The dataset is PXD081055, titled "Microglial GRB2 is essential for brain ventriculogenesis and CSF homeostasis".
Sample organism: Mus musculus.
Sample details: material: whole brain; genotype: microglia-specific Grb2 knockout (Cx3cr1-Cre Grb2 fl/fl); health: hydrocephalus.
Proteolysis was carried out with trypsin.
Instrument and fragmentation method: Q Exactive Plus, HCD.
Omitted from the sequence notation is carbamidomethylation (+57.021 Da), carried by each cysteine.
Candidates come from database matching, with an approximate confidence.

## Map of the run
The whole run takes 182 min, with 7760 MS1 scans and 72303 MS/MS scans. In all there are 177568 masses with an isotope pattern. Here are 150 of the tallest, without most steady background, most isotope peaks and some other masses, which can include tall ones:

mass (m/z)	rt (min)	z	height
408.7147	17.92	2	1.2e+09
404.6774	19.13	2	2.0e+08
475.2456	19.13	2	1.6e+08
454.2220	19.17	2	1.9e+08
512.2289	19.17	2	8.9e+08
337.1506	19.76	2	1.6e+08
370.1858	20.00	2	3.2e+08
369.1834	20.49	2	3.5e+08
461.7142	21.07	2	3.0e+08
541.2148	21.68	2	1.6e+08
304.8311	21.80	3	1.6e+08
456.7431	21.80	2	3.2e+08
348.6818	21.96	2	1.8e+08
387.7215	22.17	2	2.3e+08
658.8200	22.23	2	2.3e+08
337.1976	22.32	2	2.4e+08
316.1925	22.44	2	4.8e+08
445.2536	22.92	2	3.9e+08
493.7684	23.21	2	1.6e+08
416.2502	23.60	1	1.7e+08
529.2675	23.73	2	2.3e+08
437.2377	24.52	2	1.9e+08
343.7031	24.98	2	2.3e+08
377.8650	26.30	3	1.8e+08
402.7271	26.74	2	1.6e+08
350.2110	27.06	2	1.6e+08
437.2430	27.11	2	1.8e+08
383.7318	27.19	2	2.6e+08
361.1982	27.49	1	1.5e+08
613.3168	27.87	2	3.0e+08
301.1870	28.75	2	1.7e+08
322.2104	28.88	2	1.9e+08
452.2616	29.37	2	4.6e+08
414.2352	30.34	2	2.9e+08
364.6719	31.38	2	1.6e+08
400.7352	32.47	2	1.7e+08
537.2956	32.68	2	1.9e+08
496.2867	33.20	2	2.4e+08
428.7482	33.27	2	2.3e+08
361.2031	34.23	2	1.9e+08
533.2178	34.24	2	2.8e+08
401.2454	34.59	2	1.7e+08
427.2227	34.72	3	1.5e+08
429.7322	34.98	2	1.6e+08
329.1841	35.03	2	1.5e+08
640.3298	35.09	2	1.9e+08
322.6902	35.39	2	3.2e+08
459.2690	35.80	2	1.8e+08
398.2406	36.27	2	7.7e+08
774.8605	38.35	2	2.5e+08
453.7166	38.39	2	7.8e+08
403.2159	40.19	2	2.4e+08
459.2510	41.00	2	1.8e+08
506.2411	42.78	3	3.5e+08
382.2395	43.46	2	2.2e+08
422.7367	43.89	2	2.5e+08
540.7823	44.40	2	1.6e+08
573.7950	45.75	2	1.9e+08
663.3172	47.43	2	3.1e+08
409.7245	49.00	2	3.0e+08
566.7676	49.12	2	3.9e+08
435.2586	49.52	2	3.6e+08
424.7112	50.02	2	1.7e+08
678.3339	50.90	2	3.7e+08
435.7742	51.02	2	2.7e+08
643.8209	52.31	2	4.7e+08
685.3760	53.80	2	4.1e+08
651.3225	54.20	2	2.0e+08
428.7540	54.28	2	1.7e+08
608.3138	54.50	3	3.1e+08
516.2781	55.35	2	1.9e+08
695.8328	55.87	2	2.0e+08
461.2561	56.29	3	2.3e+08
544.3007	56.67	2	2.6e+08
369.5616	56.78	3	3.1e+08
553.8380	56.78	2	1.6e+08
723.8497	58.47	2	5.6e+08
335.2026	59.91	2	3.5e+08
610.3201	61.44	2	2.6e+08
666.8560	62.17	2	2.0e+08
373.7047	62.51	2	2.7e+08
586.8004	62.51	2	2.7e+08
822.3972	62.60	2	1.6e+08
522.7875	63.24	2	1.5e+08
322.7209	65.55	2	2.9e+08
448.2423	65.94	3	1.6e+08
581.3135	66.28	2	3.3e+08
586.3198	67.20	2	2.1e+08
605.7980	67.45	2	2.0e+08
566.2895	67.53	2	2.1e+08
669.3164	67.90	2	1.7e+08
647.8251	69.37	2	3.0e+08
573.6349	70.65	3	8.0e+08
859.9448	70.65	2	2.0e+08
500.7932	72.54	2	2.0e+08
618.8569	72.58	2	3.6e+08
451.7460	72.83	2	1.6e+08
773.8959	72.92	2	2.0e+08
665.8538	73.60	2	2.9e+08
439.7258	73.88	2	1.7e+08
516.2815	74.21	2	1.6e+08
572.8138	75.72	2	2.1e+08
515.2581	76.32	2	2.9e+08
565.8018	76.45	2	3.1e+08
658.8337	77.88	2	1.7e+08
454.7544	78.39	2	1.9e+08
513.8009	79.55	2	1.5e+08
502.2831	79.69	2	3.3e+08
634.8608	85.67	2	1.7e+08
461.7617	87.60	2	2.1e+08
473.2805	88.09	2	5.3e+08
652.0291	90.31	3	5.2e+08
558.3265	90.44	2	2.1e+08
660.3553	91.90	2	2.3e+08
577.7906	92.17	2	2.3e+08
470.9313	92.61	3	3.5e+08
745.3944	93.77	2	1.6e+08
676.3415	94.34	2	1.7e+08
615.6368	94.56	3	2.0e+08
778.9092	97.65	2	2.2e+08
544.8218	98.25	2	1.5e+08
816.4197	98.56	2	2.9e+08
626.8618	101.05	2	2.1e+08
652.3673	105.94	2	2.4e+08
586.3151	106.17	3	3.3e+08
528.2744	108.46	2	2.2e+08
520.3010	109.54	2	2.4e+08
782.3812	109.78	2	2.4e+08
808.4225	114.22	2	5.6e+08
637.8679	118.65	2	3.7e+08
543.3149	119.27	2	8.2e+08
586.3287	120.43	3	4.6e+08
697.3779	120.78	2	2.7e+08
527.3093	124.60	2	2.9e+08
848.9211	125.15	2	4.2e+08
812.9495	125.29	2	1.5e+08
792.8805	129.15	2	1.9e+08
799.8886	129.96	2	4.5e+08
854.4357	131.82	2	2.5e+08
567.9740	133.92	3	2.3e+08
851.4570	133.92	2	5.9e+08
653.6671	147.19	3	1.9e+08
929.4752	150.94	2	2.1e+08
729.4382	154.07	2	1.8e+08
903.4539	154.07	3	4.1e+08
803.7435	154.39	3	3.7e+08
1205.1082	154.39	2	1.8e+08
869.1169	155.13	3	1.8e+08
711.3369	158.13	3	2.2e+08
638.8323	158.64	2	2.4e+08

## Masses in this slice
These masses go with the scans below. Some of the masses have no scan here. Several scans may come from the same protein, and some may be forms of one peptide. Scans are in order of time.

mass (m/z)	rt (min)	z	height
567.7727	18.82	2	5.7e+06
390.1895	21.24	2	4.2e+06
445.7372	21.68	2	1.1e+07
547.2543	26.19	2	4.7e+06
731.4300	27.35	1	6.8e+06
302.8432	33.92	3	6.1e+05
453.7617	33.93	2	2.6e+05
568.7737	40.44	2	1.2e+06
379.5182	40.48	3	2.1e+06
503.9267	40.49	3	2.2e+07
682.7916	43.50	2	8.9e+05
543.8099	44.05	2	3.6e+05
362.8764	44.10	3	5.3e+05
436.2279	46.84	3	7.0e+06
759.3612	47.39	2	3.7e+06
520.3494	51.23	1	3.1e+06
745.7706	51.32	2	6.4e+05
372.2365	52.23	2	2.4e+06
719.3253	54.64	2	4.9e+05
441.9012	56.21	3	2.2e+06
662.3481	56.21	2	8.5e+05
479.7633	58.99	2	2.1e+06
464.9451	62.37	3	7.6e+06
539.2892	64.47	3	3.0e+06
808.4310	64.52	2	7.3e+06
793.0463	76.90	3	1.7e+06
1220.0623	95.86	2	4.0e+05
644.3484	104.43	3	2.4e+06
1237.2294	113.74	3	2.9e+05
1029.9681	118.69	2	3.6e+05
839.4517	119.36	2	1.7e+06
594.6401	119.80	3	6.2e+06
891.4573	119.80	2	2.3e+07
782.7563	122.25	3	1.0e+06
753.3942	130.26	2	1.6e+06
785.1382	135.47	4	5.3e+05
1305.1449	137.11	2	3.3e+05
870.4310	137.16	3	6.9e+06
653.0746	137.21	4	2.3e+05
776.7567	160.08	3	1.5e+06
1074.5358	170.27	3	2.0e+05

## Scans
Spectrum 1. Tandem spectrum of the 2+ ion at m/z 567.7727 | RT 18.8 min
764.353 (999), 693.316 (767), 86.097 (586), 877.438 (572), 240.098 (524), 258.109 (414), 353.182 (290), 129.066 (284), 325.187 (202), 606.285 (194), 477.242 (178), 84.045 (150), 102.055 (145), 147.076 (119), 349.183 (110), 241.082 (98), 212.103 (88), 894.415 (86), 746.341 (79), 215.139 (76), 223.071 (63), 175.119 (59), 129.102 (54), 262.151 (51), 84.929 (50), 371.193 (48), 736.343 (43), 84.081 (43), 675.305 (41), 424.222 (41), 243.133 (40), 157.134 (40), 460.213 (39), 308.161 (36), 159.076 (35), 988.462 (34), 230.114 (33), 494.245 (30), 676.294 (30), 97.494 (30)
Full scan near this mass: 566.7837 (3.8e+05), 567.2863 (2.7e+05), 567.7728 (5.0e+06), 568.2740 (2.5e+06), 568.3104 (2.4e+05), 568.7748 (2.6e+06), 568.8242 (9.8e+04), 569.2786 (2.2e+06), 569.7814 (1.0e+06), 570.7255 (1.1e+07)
Best candidate: EQIASEQSSR
Posterior probability: 99%
Protein: Saccharopine dehydrogenase-like oxidoreductase (Sccpdh, Q8R127)
Explained peaks:
mz,ion
84.045,E-H2O immonium
86.097,L/I immonium
102.055,a1
159.076,internal AS
175.119,y1
230.114,a2
240.098,b2-H2O
241.082,b2-NH3
258.109,b2
262.151,y2
349.183,y3
353.182,b3-H2O
371.193,b3
424.222,b4-H2O
460.213,y4-NH3
477.242,y4
494.245,y9-H2O++
606.285,y5
675.305,y6-H2O
676.294,y6-NH3
693.316,y6
746.341,y7-H2O
764.353,y7
877.438,y8
988.462,y9-NH3

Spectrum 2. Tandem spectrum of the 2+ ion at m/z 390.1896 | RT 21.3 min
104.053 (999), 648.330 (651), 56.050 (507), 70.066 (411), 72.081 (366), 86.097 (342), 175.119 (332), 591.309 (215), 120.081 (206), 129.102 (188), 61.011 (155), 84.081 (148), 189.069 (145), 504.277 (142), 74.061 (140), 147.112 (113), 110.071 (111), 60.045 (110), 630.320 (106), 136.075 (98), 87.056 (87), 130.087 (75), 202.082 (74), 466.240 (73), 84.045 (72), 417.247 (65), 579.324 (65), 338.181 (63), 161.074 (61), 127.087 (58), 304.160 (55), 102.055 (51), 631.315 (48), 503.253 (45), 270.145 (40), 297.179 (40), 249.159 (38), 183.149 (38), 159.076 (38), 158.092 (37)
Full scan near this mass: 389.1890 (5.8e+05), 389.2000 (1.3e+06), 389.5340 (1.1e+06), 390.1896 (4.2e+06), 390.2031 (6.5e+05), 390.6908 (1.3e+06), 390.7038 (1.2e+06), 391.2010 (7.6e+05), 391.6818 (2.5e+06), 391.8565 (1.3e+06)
Best candidate: MGSSIER
Posterior probability: 90%
Also possible: MGSSLER (confidence 5%)
The sequence fits with Ile and with Leu.
Protein: Heterogeneous nuclear ribonucleoprotein M (Hnrnpm, Q9D0E1)
Explained peaks for the first candidate:
mz,ion
60.045,S immonium
84.045,E-H2O immonium
86.097,L/I immonium
102.055,E immonium
104.053,M immonium
158.092,y1-NH3
161.074,a2
175.119,y1
189.069,b2
304.160,y2
417.247,y3
504.277,y4
591.309,y5
630.320,y6-H2O
648.330,y6

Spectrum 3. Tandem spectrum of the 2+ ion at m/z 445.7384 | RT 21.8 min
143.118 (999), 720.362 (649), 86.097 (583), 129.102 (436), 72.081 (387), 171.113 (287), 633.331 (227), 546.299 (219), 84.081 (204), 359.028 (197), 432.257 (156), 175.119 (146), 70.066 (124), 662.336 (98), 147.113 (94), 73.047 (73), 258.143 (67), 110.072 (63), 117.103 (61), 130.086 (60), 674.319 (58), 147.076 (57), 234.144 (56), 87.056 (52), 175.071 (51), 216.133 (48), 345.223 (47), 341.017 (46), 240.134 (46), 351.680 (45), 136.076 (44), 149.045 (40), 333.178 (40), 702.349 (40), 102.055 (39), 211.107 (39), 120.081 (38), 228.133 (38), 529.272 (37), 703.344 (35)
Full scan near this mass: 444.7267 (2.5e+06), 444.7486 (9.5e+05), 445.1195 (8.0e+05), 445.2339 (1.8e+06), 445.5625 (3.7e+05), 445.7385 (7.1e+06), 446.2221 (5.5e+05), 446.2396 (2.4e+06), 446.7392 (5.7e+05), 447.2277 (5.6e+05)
Best candidate: GLSSNSAVR
Posterior probability: 99%
Protein: CDGSH iron-sulfur domain-containing protein 1 (Cisd1, Q91WS0)
Explained peaks:
mz,ion
72.081,V immonium
86.097,L/I immonium
87.056,N immonium
143.118,a2
147.076,internal SS-CO
171.113,b2
175.071,internal SS
175.119,y1
240.134,b3-H2O
258.143,b3
345.223,y3
351.680,y7-H2O++
432.257,y4
529.272,y5-NH3
546.299,y5
633.331,y6
702.349,y7-H2O
720.362,y7

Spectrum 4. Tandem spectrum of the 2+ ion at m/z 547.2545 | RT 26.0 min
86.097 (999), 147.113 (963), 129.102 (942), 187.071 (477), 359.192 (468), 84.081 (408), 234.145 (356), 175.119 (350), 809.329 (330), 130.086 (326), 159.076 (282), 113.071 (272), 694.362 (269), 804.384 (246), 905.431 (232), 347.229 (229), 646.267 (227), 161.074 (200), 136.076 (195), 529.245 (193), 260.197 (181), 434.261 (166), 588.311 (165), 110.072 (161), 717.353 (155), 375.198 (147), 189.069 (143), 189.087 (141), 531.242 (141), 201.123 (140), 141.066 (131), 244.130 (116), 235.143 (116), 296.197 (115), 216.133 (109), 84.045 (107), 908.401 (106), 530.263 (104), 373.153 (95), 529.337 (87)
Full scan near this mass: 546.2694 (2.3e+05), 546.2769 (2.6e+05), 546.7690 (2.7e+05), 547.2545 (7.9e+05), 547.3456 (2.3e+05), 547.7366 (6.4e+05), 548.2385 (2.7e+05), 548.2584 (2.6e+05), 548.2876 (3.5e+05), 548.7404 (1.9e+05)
Best candidate: GMTSENVAER
Posterior probability: 90%
Protein: 3-ketoacyl-CoA thiolase A, peroxisomal (Acaa1a, Q921H8)
Explained peaks:
mz,ion
84.045,E-H2O immonium
161.074,a2
175.119,y1
189.069,b2
375.198,y3
588.311,y5
717.353,y6
804.384,y7
905.431,y8

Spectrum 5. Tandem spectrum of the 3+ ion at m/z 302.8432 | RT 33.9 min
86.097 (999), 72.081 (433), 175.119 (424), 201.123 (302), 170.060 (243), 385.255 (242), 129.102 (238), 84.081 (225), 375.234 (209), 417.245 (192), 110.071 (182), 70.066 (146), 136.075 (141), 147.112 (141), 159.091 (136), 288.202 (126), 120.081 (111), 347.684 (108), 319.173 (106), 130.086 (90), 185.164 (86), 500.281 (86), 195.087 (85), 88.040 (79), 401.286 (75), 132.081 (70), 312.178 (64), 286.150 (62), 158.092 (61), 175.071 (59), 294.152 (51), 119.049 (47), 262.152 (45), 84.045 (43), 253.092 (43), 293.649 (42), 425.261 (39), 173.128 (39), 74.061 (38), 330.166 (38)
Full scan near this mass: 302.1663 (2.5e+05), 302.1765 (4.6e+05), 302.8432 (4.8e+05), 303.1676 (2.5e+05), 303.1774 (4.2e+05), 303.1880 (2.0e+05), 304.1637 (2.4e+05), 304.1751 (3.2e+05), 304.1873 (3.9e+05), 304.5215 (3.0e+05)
Best candidate: LVGHDPLR
Posterior probability: 99%
Protein: Small ribosomal subunit protein mS39 (Ptcd3, Q14C51)
Explained peaks:
mz,ion
70.066,P immonium
72.081,V immonium
86.097,L/I immonium
88.040,D immonium
110.071,H immonium
158.092,y1-NH3
175.119,y1
185.164,a2
195.087,internal GH
253.092,internal HD
288.202,y2
319.173,y5++
347.684,y6++
385.255,y3
500.281,y4

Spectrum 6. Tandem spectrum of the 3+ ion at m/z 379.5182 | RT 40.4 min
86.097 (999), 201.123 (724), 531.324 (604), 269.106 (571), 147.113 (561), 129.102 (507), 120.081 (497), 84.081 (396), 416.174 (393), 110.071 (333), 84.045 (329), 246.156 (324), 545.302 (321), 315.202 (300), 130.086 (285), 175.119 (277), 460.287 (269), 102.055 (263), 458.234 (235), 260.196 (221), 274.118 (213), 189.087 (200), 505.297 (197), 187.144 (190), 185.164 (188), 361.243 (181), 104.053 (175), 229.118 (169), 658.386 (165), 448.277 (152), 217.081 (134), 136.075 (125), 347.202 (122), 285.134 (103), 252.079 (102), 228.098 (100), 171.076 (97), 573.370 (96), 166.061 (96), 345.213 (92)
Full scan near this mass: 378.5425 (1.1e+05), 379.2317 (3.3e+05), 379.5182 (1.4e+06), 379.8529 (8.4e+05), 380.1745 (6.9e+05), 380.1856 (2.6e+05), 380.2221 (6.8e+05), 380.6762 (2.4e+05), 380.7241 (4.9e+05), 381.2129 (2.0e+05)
Best candidate: MHFESGSTLK
Posterior probability: 99%
Protein: Ubiquitin carboxyl-terminal hydrolase isozyme L3 (Uchl3, Q9JKB1)
Explained peaks:
mz,ion
84.045,E-H2O immonium
84.081,K-NH3 immonium
86.097,L/I immonium
102.055,E immonium
104.053,M immonium
110.071,H immonium
120.081,F immonium
129.102,y1-H2O
130.086,y1-NH3
147.113,y1
171.076,internal ST-H2O
189.087,internal ST
217.081,internal ES
260.196,y2
269.106,b2
285.134,internal HF
361.243,y3
416.174,b3
448.277,y4
505.297,y5

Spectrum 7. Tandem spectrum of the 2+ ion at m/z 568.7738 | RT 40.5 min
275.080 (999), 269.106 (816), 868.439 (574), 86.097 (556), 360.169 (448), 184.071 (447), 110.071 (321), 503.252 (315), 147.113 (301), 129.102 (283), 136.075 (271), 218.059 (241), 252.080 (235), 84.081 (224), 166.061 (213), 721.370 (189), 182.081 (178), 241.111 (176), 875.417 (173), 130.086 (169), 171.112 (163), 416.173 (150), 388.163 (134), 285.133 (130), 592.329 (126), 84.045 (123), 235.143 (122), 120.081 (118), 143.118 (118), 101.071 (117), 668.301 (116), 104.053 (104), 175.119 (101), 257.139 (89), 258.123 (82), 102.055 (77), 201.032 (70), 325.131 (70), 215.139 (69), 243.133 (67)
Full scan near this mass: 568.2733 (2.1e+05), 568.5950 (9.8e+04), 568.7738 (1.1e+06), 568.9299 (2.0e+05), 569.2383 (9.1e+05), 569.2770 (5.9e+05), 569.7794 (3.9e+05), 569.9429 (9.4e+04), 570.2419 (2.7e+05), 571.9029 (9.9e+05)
The same neutral mass as scan 6, at another charge and at about the same time. Shared peaks include scan 6's b2, b3 and y1.
Best candidate: MHFESGSTLK
Posterior probability: 99%
Protein: Ubiquitin carboxyl-terminal hydrolase isozyme L3 (Uchl3, Q9JKB1)
Explained peaks:
mz,ion
84.045,E-H2O immonium
84.081,K-NH3 immonium
86.097,L/I immonium
102.055,E immonium
104.053,M immonium
110.071,H immonium
120.081,F immonium
129.102,y1-H2O
130.086,y1-NH3
147.113,y1
215.139,internal TL
241.111,a2
257.139,internal HF-CO
269.106,b2
285.133,internal HF
416.173,b3
503.252,y9++
592.329,y6
721.370,y7
868.439,y8

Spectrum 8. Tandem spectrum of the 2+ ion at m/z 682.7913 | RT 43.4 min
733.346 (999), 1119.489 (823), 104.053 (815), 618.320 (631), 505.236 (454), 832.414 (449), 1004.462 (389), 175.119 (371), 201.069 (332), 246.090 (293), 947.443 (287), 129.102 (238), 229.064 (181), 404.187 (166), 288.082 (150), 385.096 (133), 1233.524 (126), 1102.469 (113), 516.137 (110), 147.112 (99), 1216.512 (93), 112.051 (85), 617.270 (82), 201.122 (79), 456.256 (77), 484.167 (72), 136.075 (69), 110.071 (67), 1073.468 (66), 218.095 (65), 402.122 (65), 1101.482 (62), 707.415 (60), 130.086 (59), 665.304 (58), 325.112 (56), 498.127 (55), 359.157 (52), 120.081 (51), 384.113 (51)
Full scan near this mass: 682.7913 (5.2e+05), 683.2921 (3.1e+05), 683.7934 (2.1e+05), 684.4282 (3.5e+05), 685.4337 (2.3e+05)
Best candidate: MNN[Deamidated]GDVDLTNDR
Posterior probability: 99%
Protein: Contactin-1 (Cntn1, P12960)
Explained peaks:
mz,ion
104.053,M immonium
175.119,y1
218.095,a2
229.064,b2-NH3
246.090,b2
288.082,internal N[Deamidated]GD
402.122,internal NN[Deamidated]GD
404.187,y3
505.236,y4
516.137,b5-NH3
617.270,y11++
618.320,y5
733.346,y6
832.414,y7
947.443,y8
1004.462,y9
1101.482,y10-H2O
1102.469,y10-NH3
1119.489,y10
1216.512,y11-NH3
1233.524,y11

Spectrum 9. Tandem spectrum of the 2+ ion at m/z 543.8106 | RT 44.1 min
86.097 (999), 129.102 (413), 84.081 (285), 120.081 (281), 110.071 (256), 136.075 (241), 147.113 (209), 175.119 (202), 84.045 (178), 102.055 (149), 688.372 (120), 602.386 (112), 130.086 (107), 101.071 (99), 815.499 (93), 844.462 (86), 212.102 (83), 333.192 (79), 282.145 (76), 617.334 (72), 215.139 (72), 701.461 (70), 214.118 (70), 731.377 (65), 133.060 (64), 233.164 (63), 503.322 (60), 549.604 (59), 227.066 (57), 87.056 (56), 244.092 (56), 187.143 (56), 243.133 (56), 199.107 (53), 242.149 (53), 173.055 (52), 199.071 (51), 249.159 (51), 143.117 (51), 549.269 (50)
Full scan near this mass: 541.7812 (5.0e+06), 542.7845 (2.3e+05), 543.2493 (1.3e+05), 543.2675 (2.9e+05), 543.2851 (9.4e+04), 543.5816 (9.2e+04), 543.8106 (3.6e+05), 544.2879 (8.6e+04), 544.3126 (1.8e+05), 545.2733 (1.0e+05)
Best candidate: GDVNVVDLKK
Posterior probability: 99%
Protein: Dual specificity calcium/calmodulin-dependent 3',5'-cyclic nucleotide phosphodiesterase 1A (Pde1a, Q61481)
Explained peaks:
mz,ion
84.081,K-NH3 immonium
86.097,L/I immonium
87.056,N immonium
129.102,y1-H2O
130.086,y1-NH3
147.113,y1
173.055,b2
503.322,y4
602.386,y5
701.461,y6
815.499,y7

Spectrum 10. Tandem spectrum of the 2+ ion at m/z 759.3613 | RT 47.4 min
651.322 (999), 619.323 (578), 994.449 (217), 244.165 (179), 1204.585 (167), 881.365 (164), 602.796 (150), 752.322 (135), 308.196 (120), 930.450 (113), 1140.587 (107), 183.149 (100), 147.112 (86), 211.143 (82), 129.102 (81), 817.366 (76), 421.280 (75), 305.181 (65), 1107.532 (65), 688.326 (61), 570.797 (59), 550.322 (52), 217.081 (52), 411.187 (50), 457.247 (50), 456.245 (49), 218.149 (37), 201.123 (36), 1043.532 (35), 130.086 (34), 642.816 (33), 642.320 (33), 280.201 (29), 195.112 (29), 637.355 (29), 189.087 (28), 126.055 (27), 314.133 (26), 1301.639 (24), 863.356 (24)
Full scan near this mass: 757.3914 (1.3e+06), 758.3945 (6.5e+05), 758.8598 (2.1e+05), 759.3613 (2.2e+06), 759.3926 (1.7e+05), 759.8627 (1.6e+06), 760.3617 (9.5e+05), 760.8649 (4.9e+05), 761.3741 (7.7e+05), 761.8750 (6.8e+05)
Best candidate: TDPPIIEGNM[Oxidation]ESAK
Posterior probability: 99%
Protein: Contactin-1 (Cntn1, P12960)
Explained peaks:
mz,ion
129.102,y1-H2O
130.086,y1-NH3
147.112,y1
183.149,internal PI-CO
189.087,a2
195.112,internal PP
201.123,y2-NH3
211.143,internal PI
217.081,b2
218.149,y2
305.181,y3
308.196,internal PPI
314.133,b3
411.187,b4
421.280,internal PPII
550.322,internal PPIIE
570.797,y11-CH4SO++
602.796,y11++
619.323,y12-CH4SO++
637.355,b6
642.320,y12-H2O++
642.816,y12-H2O++ isotope
651.322,y12++
688.326,y7-CH4SO
752.322,y7
817.366,y8-CH4SO
863.356,y8-H2O
881.365,y8
930.450,y9-CH4SO
994.449,y9
1043.532,y10-CH4SO
1107.532,y10
1140.587,y11-CH4SO
1204.585,y11
1301.639,y12

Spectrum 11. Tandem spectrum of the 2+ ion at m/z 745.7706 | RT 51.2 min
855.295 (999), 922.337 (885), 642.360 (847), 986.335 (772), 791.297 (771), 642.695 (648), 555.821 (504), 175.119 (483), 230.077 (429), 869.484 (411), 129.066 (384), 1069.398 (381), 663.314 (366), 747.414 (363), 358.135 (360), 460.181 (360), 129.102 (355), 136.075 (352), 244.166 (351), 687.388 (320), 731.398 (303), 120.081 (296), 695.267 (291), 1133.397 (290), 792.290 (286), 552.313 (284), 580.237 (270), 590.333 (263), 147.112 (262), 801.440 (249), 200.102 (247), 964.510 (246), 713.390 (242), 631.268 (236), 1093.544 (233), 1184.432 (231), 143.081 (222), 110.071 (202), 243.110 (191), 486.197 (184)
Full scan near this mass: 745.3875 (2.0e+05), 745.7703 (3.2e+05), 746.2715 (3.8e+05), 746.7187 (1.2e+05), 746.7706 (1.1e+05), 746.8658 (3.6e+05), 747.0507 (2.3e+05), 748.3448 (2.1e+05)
Best candidate: GANDFMCDEM[Oxidation]ER
Posterior probability: 99%
Protein: T-complex protein 1 subunit alpha (Tcp1, P11983)
Explained peaks:
mz,ion
120.081,F immonium
129.066,b2
175.119,y1
243.110,b3
358.135,b4
580.237,y4
631.268,y5-CH4SO
695.267,y5
791.297,y6-CH4SO
855.295,y6
922.337,y7-CH4SO
986.335,y7
1069.398,y8-CH4SO
1133.397,y8
1184.432,y9-CH4SO

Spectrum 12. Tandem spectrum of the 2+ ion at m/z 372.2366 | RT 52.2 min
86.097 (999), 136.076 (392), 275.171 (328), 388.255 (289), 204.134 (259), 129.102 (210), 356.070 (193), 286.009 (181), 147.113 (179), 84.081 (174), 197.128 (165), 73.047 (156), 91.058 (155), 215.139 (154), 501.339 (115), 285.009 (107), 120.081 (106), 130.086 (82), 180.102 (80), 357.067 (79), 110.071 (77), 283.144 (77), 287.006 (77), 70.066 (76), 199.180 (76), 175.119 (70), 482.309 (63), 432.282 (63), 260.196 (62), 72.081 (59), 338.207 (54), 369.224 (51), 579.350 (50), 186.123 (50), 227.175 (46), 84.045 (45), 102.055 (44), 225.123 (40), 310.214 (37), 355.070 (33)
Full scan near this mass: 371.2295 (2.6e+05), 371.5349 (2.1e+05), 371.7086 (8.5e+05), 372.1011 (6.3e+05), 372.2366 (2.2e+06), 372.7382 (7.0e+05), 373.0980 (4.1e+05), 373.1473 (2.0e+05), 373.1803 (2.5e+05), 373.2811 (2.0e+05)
Best candidate: ELILAGK
Posterior probability: 90%
Also possible: ELLLAGK (confidence 5%)
The sequence fits with Ile and with Leu.
Protein: Dynactin subunit 4 (Dctn4, Q8CBY8) (or a close relative)
Explained peaks for the first candidate:
mz,ion
84.045,E-H2O immonium
84.081,K-NH3 immonium
86.097,L/I immonium
102.055,a1
129.102,y1-H2O
130.086,y1-NH3
147.113,y1
186.123,y2-H2O
199.180,internal LI-CO
204.134,y2
215.139,a2
225.123,b2-H2O
227.175,internal LI
275.171,y3
338.207,b3-H2O
388.255,y4
501.339,y5
579.350,b6-H2O

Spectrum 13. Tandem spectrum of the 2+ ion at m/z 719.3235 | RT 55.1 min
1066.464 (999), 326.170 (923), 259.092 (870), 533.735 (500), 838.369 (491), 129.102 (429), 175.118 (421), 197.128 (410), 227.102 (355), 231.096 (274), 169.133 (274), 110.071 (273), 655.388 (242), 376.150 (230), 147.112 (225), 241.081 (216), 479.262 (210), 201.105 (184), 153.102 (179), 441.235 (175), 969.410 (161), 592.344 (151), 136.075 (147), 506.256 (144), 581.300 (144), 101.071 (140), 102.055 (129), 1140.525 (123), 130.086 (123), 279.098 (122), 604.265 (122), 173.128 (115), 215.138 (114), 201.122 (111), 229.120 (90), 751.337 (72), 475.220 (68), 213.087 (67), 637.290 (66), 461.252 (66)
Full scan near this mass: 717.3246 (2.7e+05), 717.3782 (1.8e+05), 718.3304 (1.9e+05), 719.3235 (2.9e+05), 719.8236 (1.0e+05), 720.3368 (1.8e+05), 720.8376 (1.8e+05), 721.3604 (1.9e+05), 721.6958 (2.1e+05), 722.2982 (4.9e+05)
Best candidate: EEIPMSNMGSNTK
Posterior probability: 99%
Protein: Catenin delta-1 (Ctnnd1, P30999)
Explained peaks:
mz,ion
102.055,a1
129.102,y1-H2O
130.086,y1-NH3
147.112,y1
231.096,a2
241.081,b2-H2O
259.092,b2
506.256,y5
533.735,y10++
637.290,y6
751.337,y7
838.369,y8
969.410,y9
1066.464,y10

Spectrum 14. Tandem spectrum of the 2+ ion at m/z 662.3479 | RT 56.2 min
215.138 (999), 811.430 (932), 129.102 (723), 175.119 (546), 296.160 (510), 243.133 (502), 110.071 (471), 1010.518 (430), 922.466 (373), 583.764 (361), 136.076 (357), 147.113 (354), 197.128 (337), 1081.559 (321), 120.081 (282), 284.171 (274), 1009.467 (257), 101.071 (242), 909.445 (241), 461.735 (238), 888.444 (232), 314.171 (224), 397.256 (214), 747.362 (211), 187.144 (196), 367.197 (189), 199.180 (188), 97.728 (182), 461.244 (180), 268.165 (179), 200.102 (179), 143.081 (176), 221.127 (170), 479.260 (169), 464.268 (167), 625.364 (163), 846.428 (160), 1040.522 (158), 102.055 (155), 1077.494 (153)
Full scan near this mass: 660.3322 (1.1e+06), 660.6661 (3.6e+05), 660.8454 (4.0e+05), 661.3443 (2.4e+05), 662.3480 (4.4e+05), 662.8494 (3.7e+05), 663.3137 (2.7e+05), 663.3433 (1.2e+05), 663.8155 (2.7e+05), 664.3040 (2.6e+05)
Best candidate: ELAAQGELDLHK
Posterior probability: 99%
Protein: Dual specificity calcium/calmodulin-dependent 3',5'-cyclic nucleotide phosphodiesterase 1A (Pde1a, Q61481)
Explained peaks:
mz,ion
101.071,Q immonium
102.055,a1
110.071,H immonium
129.102,y1-H2O
143.081,internal AA
147.113,y1
200.102,internal AQ
215.138,a2
243.133,b2
284.171,y2
296.160,b3-H2O
314.171,b3
367.197,b4-H2O
397.256,y3
461.244,y8-H2O++
461.735,y8-NH3++
479.260,internal LDLH
625.364,y5
811.430,y7
922.466,y8-NH3
1010.518,y9
1040.522,b10
1081.559,y10

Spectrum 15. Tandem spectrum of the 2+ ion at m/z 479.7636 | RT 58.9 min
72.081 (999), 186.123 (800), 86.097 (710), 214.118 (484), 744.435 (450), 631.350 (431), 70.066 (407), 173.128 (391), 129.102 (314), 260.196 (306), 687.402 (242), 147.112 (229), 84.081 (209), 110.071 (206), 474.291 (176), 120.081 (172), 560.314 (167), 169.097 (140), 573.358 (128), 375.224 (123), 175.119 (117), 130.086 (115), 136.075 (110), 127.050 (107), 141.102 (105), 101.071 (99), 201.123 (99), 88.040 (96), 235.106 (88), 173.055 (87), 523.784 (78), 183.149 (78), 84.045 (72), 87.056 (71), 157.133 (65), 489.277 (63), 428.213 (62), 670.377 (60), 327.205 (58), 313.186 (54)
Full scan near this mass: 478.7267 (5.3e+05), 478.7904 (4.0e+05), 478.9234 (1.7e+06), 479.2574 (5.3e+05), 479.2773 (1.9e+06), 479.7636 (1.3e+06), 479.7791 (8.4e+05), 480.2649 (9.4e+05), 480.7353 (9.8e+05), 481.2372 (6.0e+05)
Compared with scan 9, the neutral mass is about 128.09 Da lighter. Recurring here: that scan's b2 and y1. Moved by the same mass: scan 9's y4 to 375.224 (y3 here), y5 to 474.291 (y4 here), y6 to 573.358 (y5 here), y7 to 687.402 (y6 here).
Best candidate: GDVNVVDLK
Posterior probability: 99%
Protein: Dual specificity calcium/calmodulin-dependent 3',5'-cyclic nucleotide phosphodiesterase 1A (Pde1a, Q61481)
Explained peaks:
mz,ion
72.081,V immonium
84.081,K-NH3 immonium
86.097,L/I immonium
87.056,N immonium
88.040,D immonium
129.102,y1-H2O
130.086,y1-NH3
147.112,y1
173.055,b2
260.196,y2
313.186,internal VNV
375.224,y3
428.213,internal DVNV
474.291,y4
573.358,y5
670.377,y6-NH3
687.402,y6
Likely interfering peptide: NVIAALNSR/2 at m/z 479.28, with y1 175.119, b2 214.118, y4 489.277, y5 560.314, y6 631.350, y7 744.435

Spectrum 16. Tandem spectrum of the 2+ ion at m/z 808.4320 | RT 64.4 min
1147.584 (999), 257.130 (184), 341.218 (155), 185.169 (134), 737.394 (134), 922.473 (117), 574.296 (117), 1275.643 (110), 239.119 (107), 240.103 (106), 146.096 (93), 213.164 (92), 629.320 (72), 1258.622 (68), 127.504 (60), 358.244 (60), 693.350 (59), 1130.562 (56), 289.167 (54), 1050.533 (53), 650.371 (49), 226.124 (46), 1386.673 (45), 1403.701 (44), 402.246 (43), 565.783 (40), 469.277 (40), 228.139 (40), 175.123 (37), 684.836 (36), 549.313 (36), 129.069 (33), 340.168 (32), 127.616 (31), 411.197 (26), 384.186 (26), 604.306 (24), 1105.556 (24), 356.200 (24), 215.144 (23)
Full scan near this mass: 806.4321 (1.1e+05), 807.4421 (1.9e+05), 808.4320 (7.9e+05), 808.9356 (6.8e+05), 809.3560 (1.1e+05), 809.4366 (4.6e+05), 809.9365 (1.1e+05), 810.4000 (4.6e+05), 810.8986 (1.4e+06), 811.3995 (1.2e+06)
Best candidate: LVQQPQNASTFINR
Posterior probability: 90%
Protein: 4-aminobutyrate aminotransferase, mitochondrial (Abat, P61922)
Explained peaks:
mz,ion
341.218,b3
402.246,y3
411.197,internal PQNA
469.277,b4
549.313,y4
565.783,y10-NH3++
574.296,y10++
629.320,y11-H2O++
693.350,y12-H2O++
737.394,y6
922.473,y8
1050.533,y9
1130.562,y10-NH3
1147.584,y10
1258.622,y11-NH3
1275.643,y11
1386.673,y12-NH3
1403.701,y12

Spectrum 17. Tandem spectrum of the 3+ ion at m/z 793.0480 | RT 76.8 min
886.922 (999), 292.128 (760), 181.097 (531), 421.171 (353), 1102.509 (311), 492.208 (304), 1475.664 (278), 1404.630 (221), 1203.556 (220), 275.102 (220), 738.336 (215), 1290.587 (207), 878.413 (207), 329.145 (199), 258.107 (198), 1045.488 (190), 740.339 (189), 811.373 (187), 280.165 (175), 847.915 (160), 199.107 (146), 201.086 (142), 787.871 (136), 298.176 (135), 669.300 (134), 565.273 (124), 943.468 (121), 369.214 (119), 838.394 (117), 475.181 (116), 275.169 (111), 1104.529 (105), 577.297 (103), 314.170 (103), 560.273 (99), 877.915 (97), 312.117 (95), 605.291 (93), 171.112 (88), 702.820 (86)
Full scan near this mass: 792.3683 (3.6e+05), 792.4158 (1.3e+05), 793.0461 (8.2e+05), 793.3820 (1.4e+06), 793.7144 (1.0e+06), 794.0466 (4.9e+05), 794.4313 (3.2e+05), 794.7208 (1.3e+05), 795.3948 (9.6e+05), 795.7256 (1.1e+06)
Best candidate: YQEALPTVANSTGPHAASCFGAK
Posterior probability: 99%
Protein: Catenin delta-1 (Ctnnd1, P30999)
Explained peaks:
mz,ion
171.112,internal VA
181.097,internal PT-H2O
199.107,internal PT
201.086,internal EA
258.107,internal QE
275.102,b2-NH3
275.169,y3
280.165,internal PTV-H2O
292.128,b2
298.176,internal PTV
314.170,internal EAL
329.145,internal QEA
369.214,internal PTVA
421.171,b3
475.181,b4-NH3
492.208,b4
577.297,a5
605.291,b5
669.300,y6
702.820,y14++
738.336,y15++
740.339,y7
787.871,y16++
811.373,y8
838.394,y17++
877.915,y18-H2O++
878.413,y18-NH3++
886.922,y18++
943.468,y19++
1045.488,y10
1102.509,y11
1203.556,y12
1290.587,y13
1404.630,y14
1475.664,y15

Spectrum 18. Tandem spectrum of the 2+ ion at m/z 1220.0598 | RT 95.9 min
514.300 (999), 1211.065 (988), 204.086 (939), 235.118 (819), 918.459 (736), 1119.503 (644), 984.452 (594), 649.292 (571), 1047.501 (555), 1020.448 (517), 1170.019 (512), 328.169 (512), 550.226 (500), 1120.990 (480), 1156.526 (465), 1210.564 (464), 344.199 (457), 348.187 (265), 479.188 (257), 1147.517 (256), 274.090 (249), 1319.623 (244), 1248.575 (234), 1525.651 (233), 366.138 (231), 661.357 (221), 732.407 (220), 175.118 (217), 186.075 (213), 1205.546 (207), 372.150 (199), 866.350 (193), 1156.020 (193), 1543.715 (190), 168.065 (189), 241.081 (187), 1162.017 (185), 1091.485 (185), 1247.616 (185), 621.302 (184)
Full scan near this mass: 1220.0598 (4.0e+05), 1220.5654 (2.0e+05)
Best candidate: not identified

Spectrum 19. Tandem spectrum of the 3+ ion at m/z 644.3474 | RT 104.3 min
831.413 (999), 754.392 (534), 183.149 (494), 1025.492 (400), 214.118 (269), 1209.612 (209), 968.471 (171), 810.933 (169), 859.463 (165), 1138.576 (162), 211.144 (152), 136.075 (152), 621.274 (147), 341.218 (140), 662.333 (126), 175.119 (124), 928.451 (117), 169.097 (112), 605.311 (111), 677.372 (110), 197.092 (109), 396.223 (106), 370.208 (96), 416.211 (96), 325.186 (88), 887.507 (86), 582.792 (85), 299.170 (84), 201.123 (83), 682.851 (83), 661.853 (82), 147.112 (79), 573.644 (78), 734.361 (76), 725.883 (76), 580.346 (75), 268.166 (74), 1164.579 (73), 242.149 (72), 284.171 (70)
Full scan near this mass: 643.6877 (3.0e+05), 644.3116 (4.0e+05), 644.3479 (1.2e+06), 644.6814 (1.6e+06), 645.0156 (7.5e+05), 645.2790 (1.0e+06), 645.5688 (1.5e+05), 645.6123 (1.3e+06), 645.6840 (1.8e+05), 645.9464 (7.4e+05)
Best candidate: VNPLGGAIALGHPLGCTGAR
Posterior probability: 99%
Protein: 3-ketoacyl-CoA thiolase A, peroxisomal (Acaa1a, Q921H8) (or a close relative)
Explained peaks:
mz,ion
175.119,y1
183.149,internal PL-CO
197.092,b2-NH3
211.144,internal PL
214.118,b2
242.149,internal GAI
268.166,internal PLG
299.170,internal LGGA
325.186,internal NPL
396.223,internal PLGGA
416.211,y8++
605.311,y12++
621.274,y6
661.853,y13++
725.883,y15++
734.361,y7
754.392,y16++
810.933,y17++
831.413,y8
859.463,y18++
968.471,y9
1025.492,y10
1138.576,y11
1209.612,y12

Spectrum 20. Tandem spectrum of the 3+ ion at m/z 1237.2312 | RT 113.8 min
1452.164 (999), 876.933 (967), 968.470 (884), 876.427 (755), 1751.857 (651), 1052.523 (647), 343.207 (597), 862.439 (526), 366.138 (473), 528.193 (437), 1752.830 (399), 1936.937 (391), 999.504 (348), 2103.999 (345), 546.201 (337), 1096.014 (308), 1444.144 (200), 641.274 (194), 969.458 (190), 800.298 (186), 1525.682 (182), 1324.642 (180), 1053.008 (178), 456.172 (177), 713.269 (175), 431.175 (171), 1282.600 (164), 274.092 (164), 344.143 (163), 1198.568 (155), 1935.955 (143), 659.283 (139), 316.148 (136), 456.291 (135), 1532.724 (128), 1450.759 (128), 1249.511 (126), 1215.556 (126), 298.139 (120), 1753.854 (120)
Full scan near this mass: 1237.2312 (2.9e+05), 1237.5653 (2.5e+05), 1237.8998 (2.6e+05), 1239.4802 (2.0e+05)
Best candidate: DSLDDLFPNEDEQSPAPSPGGGDVAAQHGGYEIPAR at M+1
Posterior probability: 90%
Protein: Kinesin light chain 2 (Klc2, O88448)
Explained peaks:
mz,ion
298.139,b3-H2O
316.148,b3
343.207,y3
344.143,internal LDD
431.175,b4
456.172,internal PNED
456.291,y4
528.193,b5-H2O
546.201,b5
641.274,b6-H2O
659.283,b6
713.269,internal PNEDEQ
862.439,y8
876.427,y18++
876.933,y18++ isotope
968.470,y20++
999.504,y9
1052.523,y22++
1096.014,y23++
1215.556,y25-H2O++
1444.144,b29-NH3++
1452.164,y29++
1525.682,y30++
1751.857,y18
1935.955,y20
2103.999,y22

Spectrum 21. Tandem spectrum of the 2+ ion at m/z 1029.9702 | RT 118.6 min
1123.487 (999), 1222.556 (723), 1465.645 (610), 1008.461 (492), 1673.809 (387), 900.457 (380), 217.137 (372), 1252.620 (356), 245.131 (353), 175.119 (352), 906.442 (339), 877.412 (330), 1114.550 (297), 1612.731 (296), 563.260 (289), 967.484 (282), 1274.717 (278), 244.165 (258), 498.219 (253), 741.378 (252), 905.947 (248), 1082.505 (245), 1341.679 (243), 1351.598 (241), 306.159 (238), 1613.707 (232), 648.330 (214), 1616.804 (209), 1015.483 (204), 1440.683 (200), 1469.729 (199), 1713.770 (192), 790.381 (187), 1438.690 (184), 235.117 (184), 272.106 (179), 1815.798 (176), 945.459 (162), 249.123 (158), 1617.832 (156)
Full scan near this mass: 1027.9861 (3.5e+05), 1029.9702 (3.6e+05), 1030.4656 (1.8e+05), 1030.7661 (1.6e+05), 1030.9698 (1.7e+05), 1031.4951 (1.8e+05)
Best candidate: MLTTFNEVDMSNIQEMR
Posterior probability: 99%
Protein: Dihydrolipoyllysine-residue succinyltransferase component of 2-oxoglutarate dehydrogenase complex, mitochondrial (Dlst, Q9D2G2)
Explained peaks:
mz,ion
175.119,y1
217.137,a2
245.131,b2
249.123,internal TF
306.159,y2
563.260,y4
790.381,y6
877.412,y7
1008.461,y8
1123.487,y9
1222.556,y10
1351.598,y11
1465.645,y12
1713.770,y14

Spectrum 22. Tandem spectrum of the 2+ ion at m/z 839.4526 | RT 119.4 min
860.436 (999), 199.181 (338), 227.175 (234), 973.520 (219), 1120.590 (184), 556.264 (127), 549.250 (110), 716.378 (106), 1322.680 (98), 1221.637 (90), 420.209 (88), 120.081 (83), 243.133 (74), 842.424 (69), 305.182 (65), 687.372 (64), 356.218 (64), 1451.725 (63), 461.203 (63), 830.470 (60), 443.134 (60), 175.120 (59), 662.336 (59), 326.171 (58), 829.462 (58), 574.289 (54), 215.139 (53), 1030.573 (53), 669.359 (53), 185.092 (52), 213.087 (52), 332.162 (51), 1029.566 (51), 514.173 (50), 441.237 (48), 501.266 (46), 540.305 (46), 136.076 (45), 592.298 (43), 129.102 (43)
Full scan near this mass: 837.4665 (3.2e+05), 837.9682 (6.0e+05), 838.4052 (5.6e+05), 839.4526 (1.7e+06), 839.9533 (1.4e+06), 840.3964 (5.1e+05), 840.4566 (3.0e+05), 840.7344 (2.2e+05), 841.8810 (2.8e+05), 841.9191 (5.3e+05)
Best candidate: ILETTFIPTIEDTGK
Posterior probability: 99%
Protein: Vascular cell adhesion protein 1 (Vcam1, P29533)
Explained peaks:
mz,ion
120.081,F immonium
129.102,y1-H2O
199.181,a2
215.139,internal TI
227.175,b2
243.133,internal LE
305.182,y3
356.218,b3
420.209,y4
441.237,internal PTIE
540.305,b5-H2O
549.250,y5
556.264,internal PTIED
662.336,y6
687.372,b6-H2O
842.424,y8-H2O
860.436,y8
973.520,y9
1120.590,y10
1221.637,y11
1322.680,y12
1451.725,y13

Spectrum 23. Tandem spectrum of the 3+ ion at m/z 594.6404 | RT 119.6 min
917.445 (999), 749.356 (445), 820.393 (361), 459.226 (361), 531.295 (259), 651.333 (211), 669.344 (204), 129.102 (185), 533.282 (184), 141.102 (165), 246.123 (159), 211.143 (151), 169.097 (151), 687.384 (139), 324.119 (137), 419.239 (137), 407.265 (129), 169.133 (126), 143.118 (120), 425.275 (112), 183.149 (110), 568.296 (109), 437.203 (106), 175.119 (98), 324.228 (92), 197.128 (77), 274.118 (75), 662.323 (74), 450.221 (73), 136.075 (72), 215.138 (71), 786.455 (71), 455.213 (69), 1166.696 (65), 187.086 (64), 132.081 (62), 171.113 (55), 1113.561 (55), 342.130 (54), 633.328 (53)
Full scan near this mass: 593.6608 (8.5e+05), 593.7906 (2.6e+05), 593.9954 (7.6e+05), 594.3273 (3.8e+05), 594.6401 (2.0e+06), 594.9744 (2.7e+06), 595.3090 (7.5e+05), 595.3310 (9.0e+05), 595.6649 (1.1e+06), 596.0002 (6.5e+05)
Best candidate: EDPLLTPVPASENPFR
Posterior probability: 99%
Protein: Guanine nucleotide-binding protein G(I)/G(S)/G(O) subunit gamma-2 (Gng2, P63213)
Explained peaks:
mz,ion
141.102,internal PA-CO
169.097,internal PA
169.133,internal PV-CO
175.119,y1
183.149,internal PL-CO
197.128,internal PV
211.143,internal PL
215.138,internal LT
324.119,b3-H2O
324.228,internal PLL
342.130,b3
419.239,y3
425.275,internal PLLT
437.203,b4-H2O
450.221,y8-H2O++
455.213,b4
459.226,y8++
533.282,y4
568.296,b5
651.333,b6-H2O
662.323,y5
669.344,b6
749.356,y6
820.393,y7
917.445,y8
1113.561,y10

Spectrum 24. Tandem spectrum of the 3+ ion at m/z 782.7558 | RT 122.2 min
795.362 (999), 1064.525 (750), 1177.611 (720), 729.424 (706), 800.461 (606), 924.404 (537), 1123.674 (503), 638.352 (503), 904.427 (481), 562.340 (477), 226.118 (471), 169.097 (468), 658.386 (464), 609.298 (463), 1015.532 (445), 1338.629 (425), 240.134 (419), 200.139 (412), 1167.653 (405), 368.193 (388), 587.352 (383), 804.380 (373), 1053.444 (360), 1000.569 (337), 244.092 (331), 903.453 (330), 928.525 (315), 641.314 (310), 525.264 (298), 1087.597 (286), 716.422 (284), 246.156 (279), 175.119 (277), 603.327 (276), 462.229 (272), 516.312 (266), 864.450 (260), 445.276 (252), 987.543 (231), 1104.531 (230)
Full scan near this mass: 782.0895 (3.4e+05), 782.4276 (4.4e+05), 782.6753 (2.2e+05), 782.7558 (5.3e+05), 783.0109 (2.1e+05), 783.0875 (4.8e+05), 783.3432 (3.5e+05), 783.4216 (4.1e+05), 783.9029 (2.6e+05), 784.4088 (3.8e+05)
Best candidate: VNTNYRPGLPFSGQVLLVDEK
Posterior probability: 90%
Protein: Pregnancy zone protein (Pzp, Q61838)
Explained peaks:
mz,ion
603.327,y5
716.422,y6
987.543,a9
1000.569,y9
1015.532,b9
1087.597,y10

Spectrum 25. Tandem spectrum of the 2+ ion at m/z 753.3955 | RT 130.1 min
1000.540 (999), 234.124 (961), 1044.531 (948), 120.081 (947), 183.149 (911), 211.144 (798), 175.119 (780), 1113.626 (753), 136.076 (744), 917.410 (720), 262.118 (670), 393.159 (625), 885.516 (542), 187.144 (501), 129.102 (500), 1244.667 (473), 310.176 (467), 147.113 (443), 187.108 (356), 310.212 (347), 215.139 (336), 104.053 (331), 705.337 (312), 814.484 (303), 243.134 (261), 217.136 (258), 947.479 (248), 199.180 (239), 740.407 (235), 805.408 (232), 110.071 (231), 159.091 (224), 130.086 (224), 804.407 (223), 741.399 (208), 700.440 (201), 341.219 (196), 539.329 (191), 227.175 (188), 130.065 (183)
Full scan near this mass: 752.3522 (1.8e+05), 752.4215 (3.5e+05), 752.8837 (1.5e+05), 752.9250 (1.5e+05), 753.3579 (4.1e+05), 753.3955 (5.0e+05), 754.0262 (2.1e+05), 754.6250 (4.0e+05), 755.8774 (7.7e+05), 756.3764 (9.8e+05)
Best candidate: NFMLDANGELLIR
Posterior probability: 99%
Protein: Contactin-1 (Cntn1, P12960)
Explained peaks:
mz,ion
104.053,M immonium
120.081,F immonium
175.119,y1
199.180,internal LL-CO
215.139,internal EL-CO
227.175,internal LL
234.124,a2
243.134,internal EL
262.118,b2
393.159,b3
700.440,y6
814.484,y7
885.516,y8
1000.540,y9
1113.626,y10
1244.667,y11

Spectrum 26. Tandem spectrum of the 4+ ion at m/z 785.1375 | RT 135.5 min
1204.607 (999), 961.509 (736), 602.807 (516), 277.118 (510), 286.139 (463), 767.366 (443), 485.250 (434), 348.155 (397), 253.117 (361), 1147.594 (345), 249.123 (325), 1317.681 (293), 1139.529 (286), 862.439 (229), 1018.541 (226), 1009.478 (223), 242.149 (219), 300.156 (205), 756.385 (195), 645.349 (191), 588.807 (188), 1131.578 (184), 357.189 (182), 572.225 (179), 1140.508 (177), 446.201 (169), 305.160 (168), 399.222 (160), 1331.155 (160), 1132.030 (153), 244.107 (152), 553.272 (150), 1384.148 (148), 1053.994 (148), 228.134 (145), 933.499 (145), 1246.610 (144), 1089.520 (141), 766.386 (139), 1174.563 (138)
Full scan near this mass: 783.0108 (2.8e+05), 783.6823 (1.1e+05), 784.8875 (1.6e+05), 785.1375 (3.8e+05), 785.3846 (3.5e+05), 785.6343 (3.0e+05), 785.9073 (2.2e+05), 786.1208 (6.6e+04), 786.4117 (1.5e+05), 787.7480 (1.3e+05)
Best candidate: no confident match

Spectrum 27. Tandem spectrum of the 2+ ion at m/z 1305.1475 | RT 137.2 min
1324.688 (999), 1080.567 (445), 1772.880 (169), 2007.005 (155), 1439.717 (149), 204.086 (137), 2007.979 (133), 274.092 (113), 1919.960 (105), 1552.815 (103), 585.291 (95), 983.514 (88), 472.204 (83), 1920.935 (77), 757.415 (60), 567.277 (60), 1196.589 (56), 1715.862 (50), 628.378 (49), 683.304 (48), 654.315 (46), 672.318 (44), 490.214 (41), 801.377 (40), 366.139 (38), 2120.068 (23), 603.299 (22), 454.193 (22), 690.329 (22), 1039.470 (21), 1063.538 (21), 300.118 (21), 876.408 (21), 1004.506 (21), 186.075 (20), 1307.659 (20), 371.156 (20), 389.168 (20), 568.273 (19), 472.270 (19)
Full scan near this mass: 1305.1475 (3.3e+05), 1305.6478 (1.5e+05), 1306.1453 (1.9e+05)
Best candidate: STEATLSFGYLDPFPPEERPEVK
Posterior probability: 99%
Protein: Contactin-1 (Cntn1, P12960)
Explained peaks:
mz,ion
300.118,b3-H2O
371.156,b4-H2O
389.168,b4
472.204,b5-H2O
472.270,y4
490.214,b5
568.273,internal PFPPE
585.291,b6-H2O
603.299,b6
628.378,y5
672.318,b7-H2O
690.329,b7
757.415,y6
876.408,b9-H2O
983.514,y8
1039.470,b10-H2O
1063.538,y9-NH3
1080.567,y9
1307.659,y11-NH3
1324.688,y11
1439.717,y12
1552.815,y13
1715.862,y14
1772.880,y15
1919.960,y16
2007.005,y17
2120.068,y18

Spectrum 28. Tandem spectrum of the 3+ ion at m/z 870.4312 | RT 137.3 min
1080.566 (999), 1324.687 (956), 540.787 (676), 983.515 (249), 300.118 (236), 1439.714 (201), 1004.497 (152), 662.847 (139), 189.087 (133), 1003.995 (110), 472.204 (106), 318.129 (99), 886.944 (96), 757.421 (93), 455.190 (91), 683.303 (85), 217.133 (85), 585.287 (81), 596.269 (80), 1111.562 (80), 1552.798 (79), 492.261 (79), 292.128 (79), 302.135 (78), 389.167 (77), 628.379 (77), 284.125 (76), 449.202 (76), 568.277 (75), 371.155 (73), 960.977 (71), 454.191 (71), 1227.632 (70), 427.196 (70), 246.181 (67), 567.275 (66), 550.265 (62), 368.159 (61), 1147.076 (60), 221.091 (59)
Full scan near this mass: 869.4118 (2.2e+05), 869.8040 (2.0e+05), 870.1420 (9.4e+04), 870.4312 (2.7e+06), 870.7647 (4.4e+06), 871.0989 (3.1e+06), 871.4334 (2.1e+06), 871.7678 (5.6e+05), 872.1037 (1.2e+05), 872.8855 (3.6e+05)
The same neutral mass as scan 27, in a different charge state and at about the same time. The peaks in common include scan 27's b4, y5, y6, y8, y9, y11, y12 and y13.
Best candidate: STEATLSFGYLDPFPPEERPEVK
Posterior probability: 99%
Protein: Contactin-1 (Cntn1, P12960)
Explained peaks:
mz,ion
189.087,b2
221.091,internal GY
246.181,y2
284.125,internal TEA-H2O
292.128,internal SFG
300.118,b3-H2O
302.135,internal TEA
318.129,b3
368.159,internal FGY
371.155,b4-H2O
389.167,b4
449.202,internal GYLD
455.190,internal SFGY
472.204,b5-H2O
492.261,y8++
540.787,y9++
568.277,internal PFPPE
585.287,b6-H2O
628.379,y5
662.847,y11++
757.421,y6
886.944,y15++
983.515,y8
1003.995,y17++
1004.497,y17++ isotope
1080.566,y9
1227.632,y10
1324.687,y11
1439.714,y12
1552.798,y13

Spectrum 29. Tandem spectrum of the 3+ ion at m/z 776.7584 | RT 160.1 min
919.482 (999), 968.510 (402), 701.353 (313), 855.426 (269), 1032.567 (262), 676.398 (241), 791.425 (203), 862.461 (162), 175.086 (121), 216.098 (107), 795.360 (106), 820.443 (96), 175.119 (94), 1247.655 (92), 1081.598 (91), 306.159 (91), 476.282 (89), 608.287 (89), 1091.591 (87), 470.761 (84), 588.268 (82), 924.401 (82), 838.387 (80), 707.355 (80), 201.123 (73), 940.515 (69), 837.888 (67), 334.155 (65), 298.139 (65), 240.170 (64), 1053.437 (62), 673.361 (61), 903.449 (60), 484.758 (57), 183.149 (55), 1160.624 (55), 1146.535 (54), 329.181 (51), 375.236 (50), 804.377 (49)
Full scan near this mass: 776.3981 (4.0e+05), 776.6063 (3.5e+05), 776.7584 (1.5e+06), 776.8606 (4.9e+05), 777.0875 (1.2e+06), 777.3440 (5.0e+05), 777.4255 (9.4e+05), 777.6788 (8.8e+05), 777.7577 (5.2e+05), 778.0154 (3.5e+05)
Best candidate: PITEM[Oxidation]LPGILSQLGADSLTSLR
Posterior probability: 90%
Explained peaks:
mz,ion
175.119,y1
183.149,a2
201.123,internal LS
216.098,internal SQ
329.181,internal LSQ
375.236,y3
476.282,y4
588.268,b5
673.361,a6
676.398,y6
701.353,b6
791.425,y7
855.426,b8
862.461,y8
919.482,y9
940.515,a9
968.510,b9
1032.567,y10
1081.598,b10
1160.624,y11
1247.655,y12

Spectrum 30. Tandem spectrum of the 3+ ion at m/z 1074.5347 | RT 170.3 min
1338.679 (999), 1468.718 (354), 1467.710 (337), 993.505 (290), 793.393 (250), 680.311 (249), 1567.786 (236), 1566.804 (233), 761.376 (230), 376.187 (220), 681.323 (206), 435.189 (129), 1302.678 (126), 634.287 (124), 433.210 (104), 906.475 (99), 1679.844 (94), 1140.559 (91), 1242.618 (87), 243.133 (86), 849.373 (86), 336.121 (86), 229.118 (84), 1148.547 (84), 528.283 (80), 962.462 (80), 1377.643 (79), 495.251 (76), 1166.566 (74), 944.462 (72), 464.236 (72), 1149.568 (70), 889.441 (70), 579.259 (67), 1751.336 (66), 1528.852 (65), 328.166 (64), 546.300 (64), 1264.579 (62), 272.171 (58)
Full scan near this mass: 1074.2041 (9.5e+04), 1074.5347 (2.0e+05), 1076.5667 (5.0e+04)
Best candidate: STM[Oxidation]VAQSQIGFIDFIVEPTFSLLTDSTEK at M+1
Posterior probability: 99%
Protein: Dual specificity calcium/calmodulin-dependent 3',5'-cyclic nucleotide phosphodiesterase 1A (Pde1a, Q61481)
Explained peaks:
mz,ion
229.118,internal ID
336.121,b3
376.187,internal FID
433.210,internal GFID
435.189,b4
464.236,y4
579.259,y5
634.287,b6
680.311,y6
793.393,y7
849.373,b8
889.441,y8-NH3
906.475,y8
944.462,b9-H2O
962.462,b9
993.505,y9
1140.559,y10
1148.547,b11-H2O
1166.566,b11
1338.679,y12
1377.643,b13-NH3
1467.710,y13
1468.718,y13 isotope
1566.804,y14
1679.844,y15

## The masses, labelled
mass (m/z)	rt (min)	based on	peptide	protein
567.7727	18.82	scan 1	EQIASEQSSR	Sccpdh
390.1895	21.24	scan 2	MGSSIER	Hnrnpm
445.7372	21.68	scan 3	GLSSNSAVR	Cisd1
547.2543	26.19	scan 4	GMTSENVAER	Acaa1a
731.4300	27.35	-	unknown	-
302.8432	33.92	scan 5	LVGHDPLR	Ptcd3
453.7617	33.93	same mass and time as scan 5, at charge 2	LVGHDPLR	Ptcd3
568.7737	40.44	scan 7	MHFESGSTLK	Uchl3
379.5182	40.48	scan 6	MHFESGSTLK	Uchl3
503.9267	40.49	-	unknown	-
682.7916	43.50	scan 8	MNN[Deamidated]GDVDLTNDR	Cntn1
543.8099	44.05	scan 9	GDVNVVDLKK	Pde1a
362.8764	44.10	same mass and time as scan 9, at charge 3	GDVNVVDLKK	Pde1a
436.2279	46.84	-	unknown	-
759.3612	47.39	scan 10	TDPPIIEGNM[Oxidation]ESAK	Cntn1
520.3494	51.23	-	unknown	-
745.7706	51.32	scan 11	GANDFMCDEM[Oxidation]ER	Tcp1
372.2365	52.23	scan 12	ELILAGK	Dctn4 (or a close relative)
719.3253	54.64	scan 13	EEIPMSNMGSNTK	Ctnnd1
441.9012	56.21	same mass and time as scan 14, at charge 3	ELAAQGELDLHK	Pde1a
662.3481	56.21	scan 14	ELAAQGELDLHK	Pde1a
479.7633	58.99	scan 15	GDVNVVDLK	Pde1a
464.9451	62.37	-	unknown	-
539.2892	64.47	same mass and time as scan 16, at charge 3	LVQQPQNASTFINR	Abat
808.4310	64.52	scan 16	LVQQPQNASTFINR	Abat
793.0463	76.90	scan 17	YQEALPTVANSTGPHAASCFGAK	Ctnnd1
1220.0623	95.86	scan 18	unknown	-
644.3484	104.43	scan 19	VNPLGGAIALGHPLGCTGAR	Acaa1a (or a close relative)
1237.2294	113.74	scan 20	DSLDDLFPNEDEQSPAPSPGGGDVAAQHGGYEIPAR at M+1	Klc2
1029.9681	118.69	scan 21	MLTTFNEVDMSNIQEMR	Dlst
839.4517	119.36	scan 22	ILETTFIPTIEDTGK	Vcam1
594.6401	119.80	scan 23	EDPLLTPVPASENPFR	Gng2
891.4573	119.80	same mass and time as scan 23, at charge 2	EDPLLTPVPASENPFR	Gng2
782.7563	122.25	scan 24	VNTNYRPGLPFSGQVLLVDEK	Pzp
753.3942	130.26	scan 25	NFMLDANGELLIR	Cntn1
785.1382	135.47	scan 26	unknown	-
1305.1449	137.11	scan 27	STEATLSFGYLDPFPPEERPEVK	Cntn1
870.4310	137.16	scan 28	STEATLSFGYLDPFPPEERPEVK	Cntn1
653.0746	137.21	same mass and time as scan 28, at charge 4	STEATLSFGYLDPFPPEERPEVK	Cntn1
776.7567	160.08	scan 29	PITEM[Oxidation]LPGILSQLGADSLTSLR	-
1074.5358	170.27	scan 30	STM[Oxidation]VAQSQIGFIDFIVEPTFSLLTDSTEK at M+1	Pde1a

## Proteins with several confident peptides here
- Scans 4 and 19: 2 peptides of 3-ketoacyl-CoA thiolase A, peroxisomal (Acaa1a, Q921H8). These scans cover residues 182-191 and 366-385 of its 424 residues. 1 of the peptides could also come from a close relative.
- Scans 8, 10, 25, 27 and 28: 4 peptides of Contactin-1 (Cntn1, P12960). These scans cover residues 79-90, 125-147, 561-573 and 656-669 of its 1020 residues.
- Scans 9, 14, 15 and 30: 4 peptides of Dual specificity calcium/calmodulin-dependent 3',5'-cyclic nucleotide phosphodiesterase 1A (Pde1a, Q61481). These scans cover residues 45-54, 410-438 and 517-528 of its 545 residues.
- Scans 13 and 17: 2 peptides of Catenin delta-1 (Ctnnd1, P30999). These scans cover residues 600-622 and 886-898 of its 938 residues.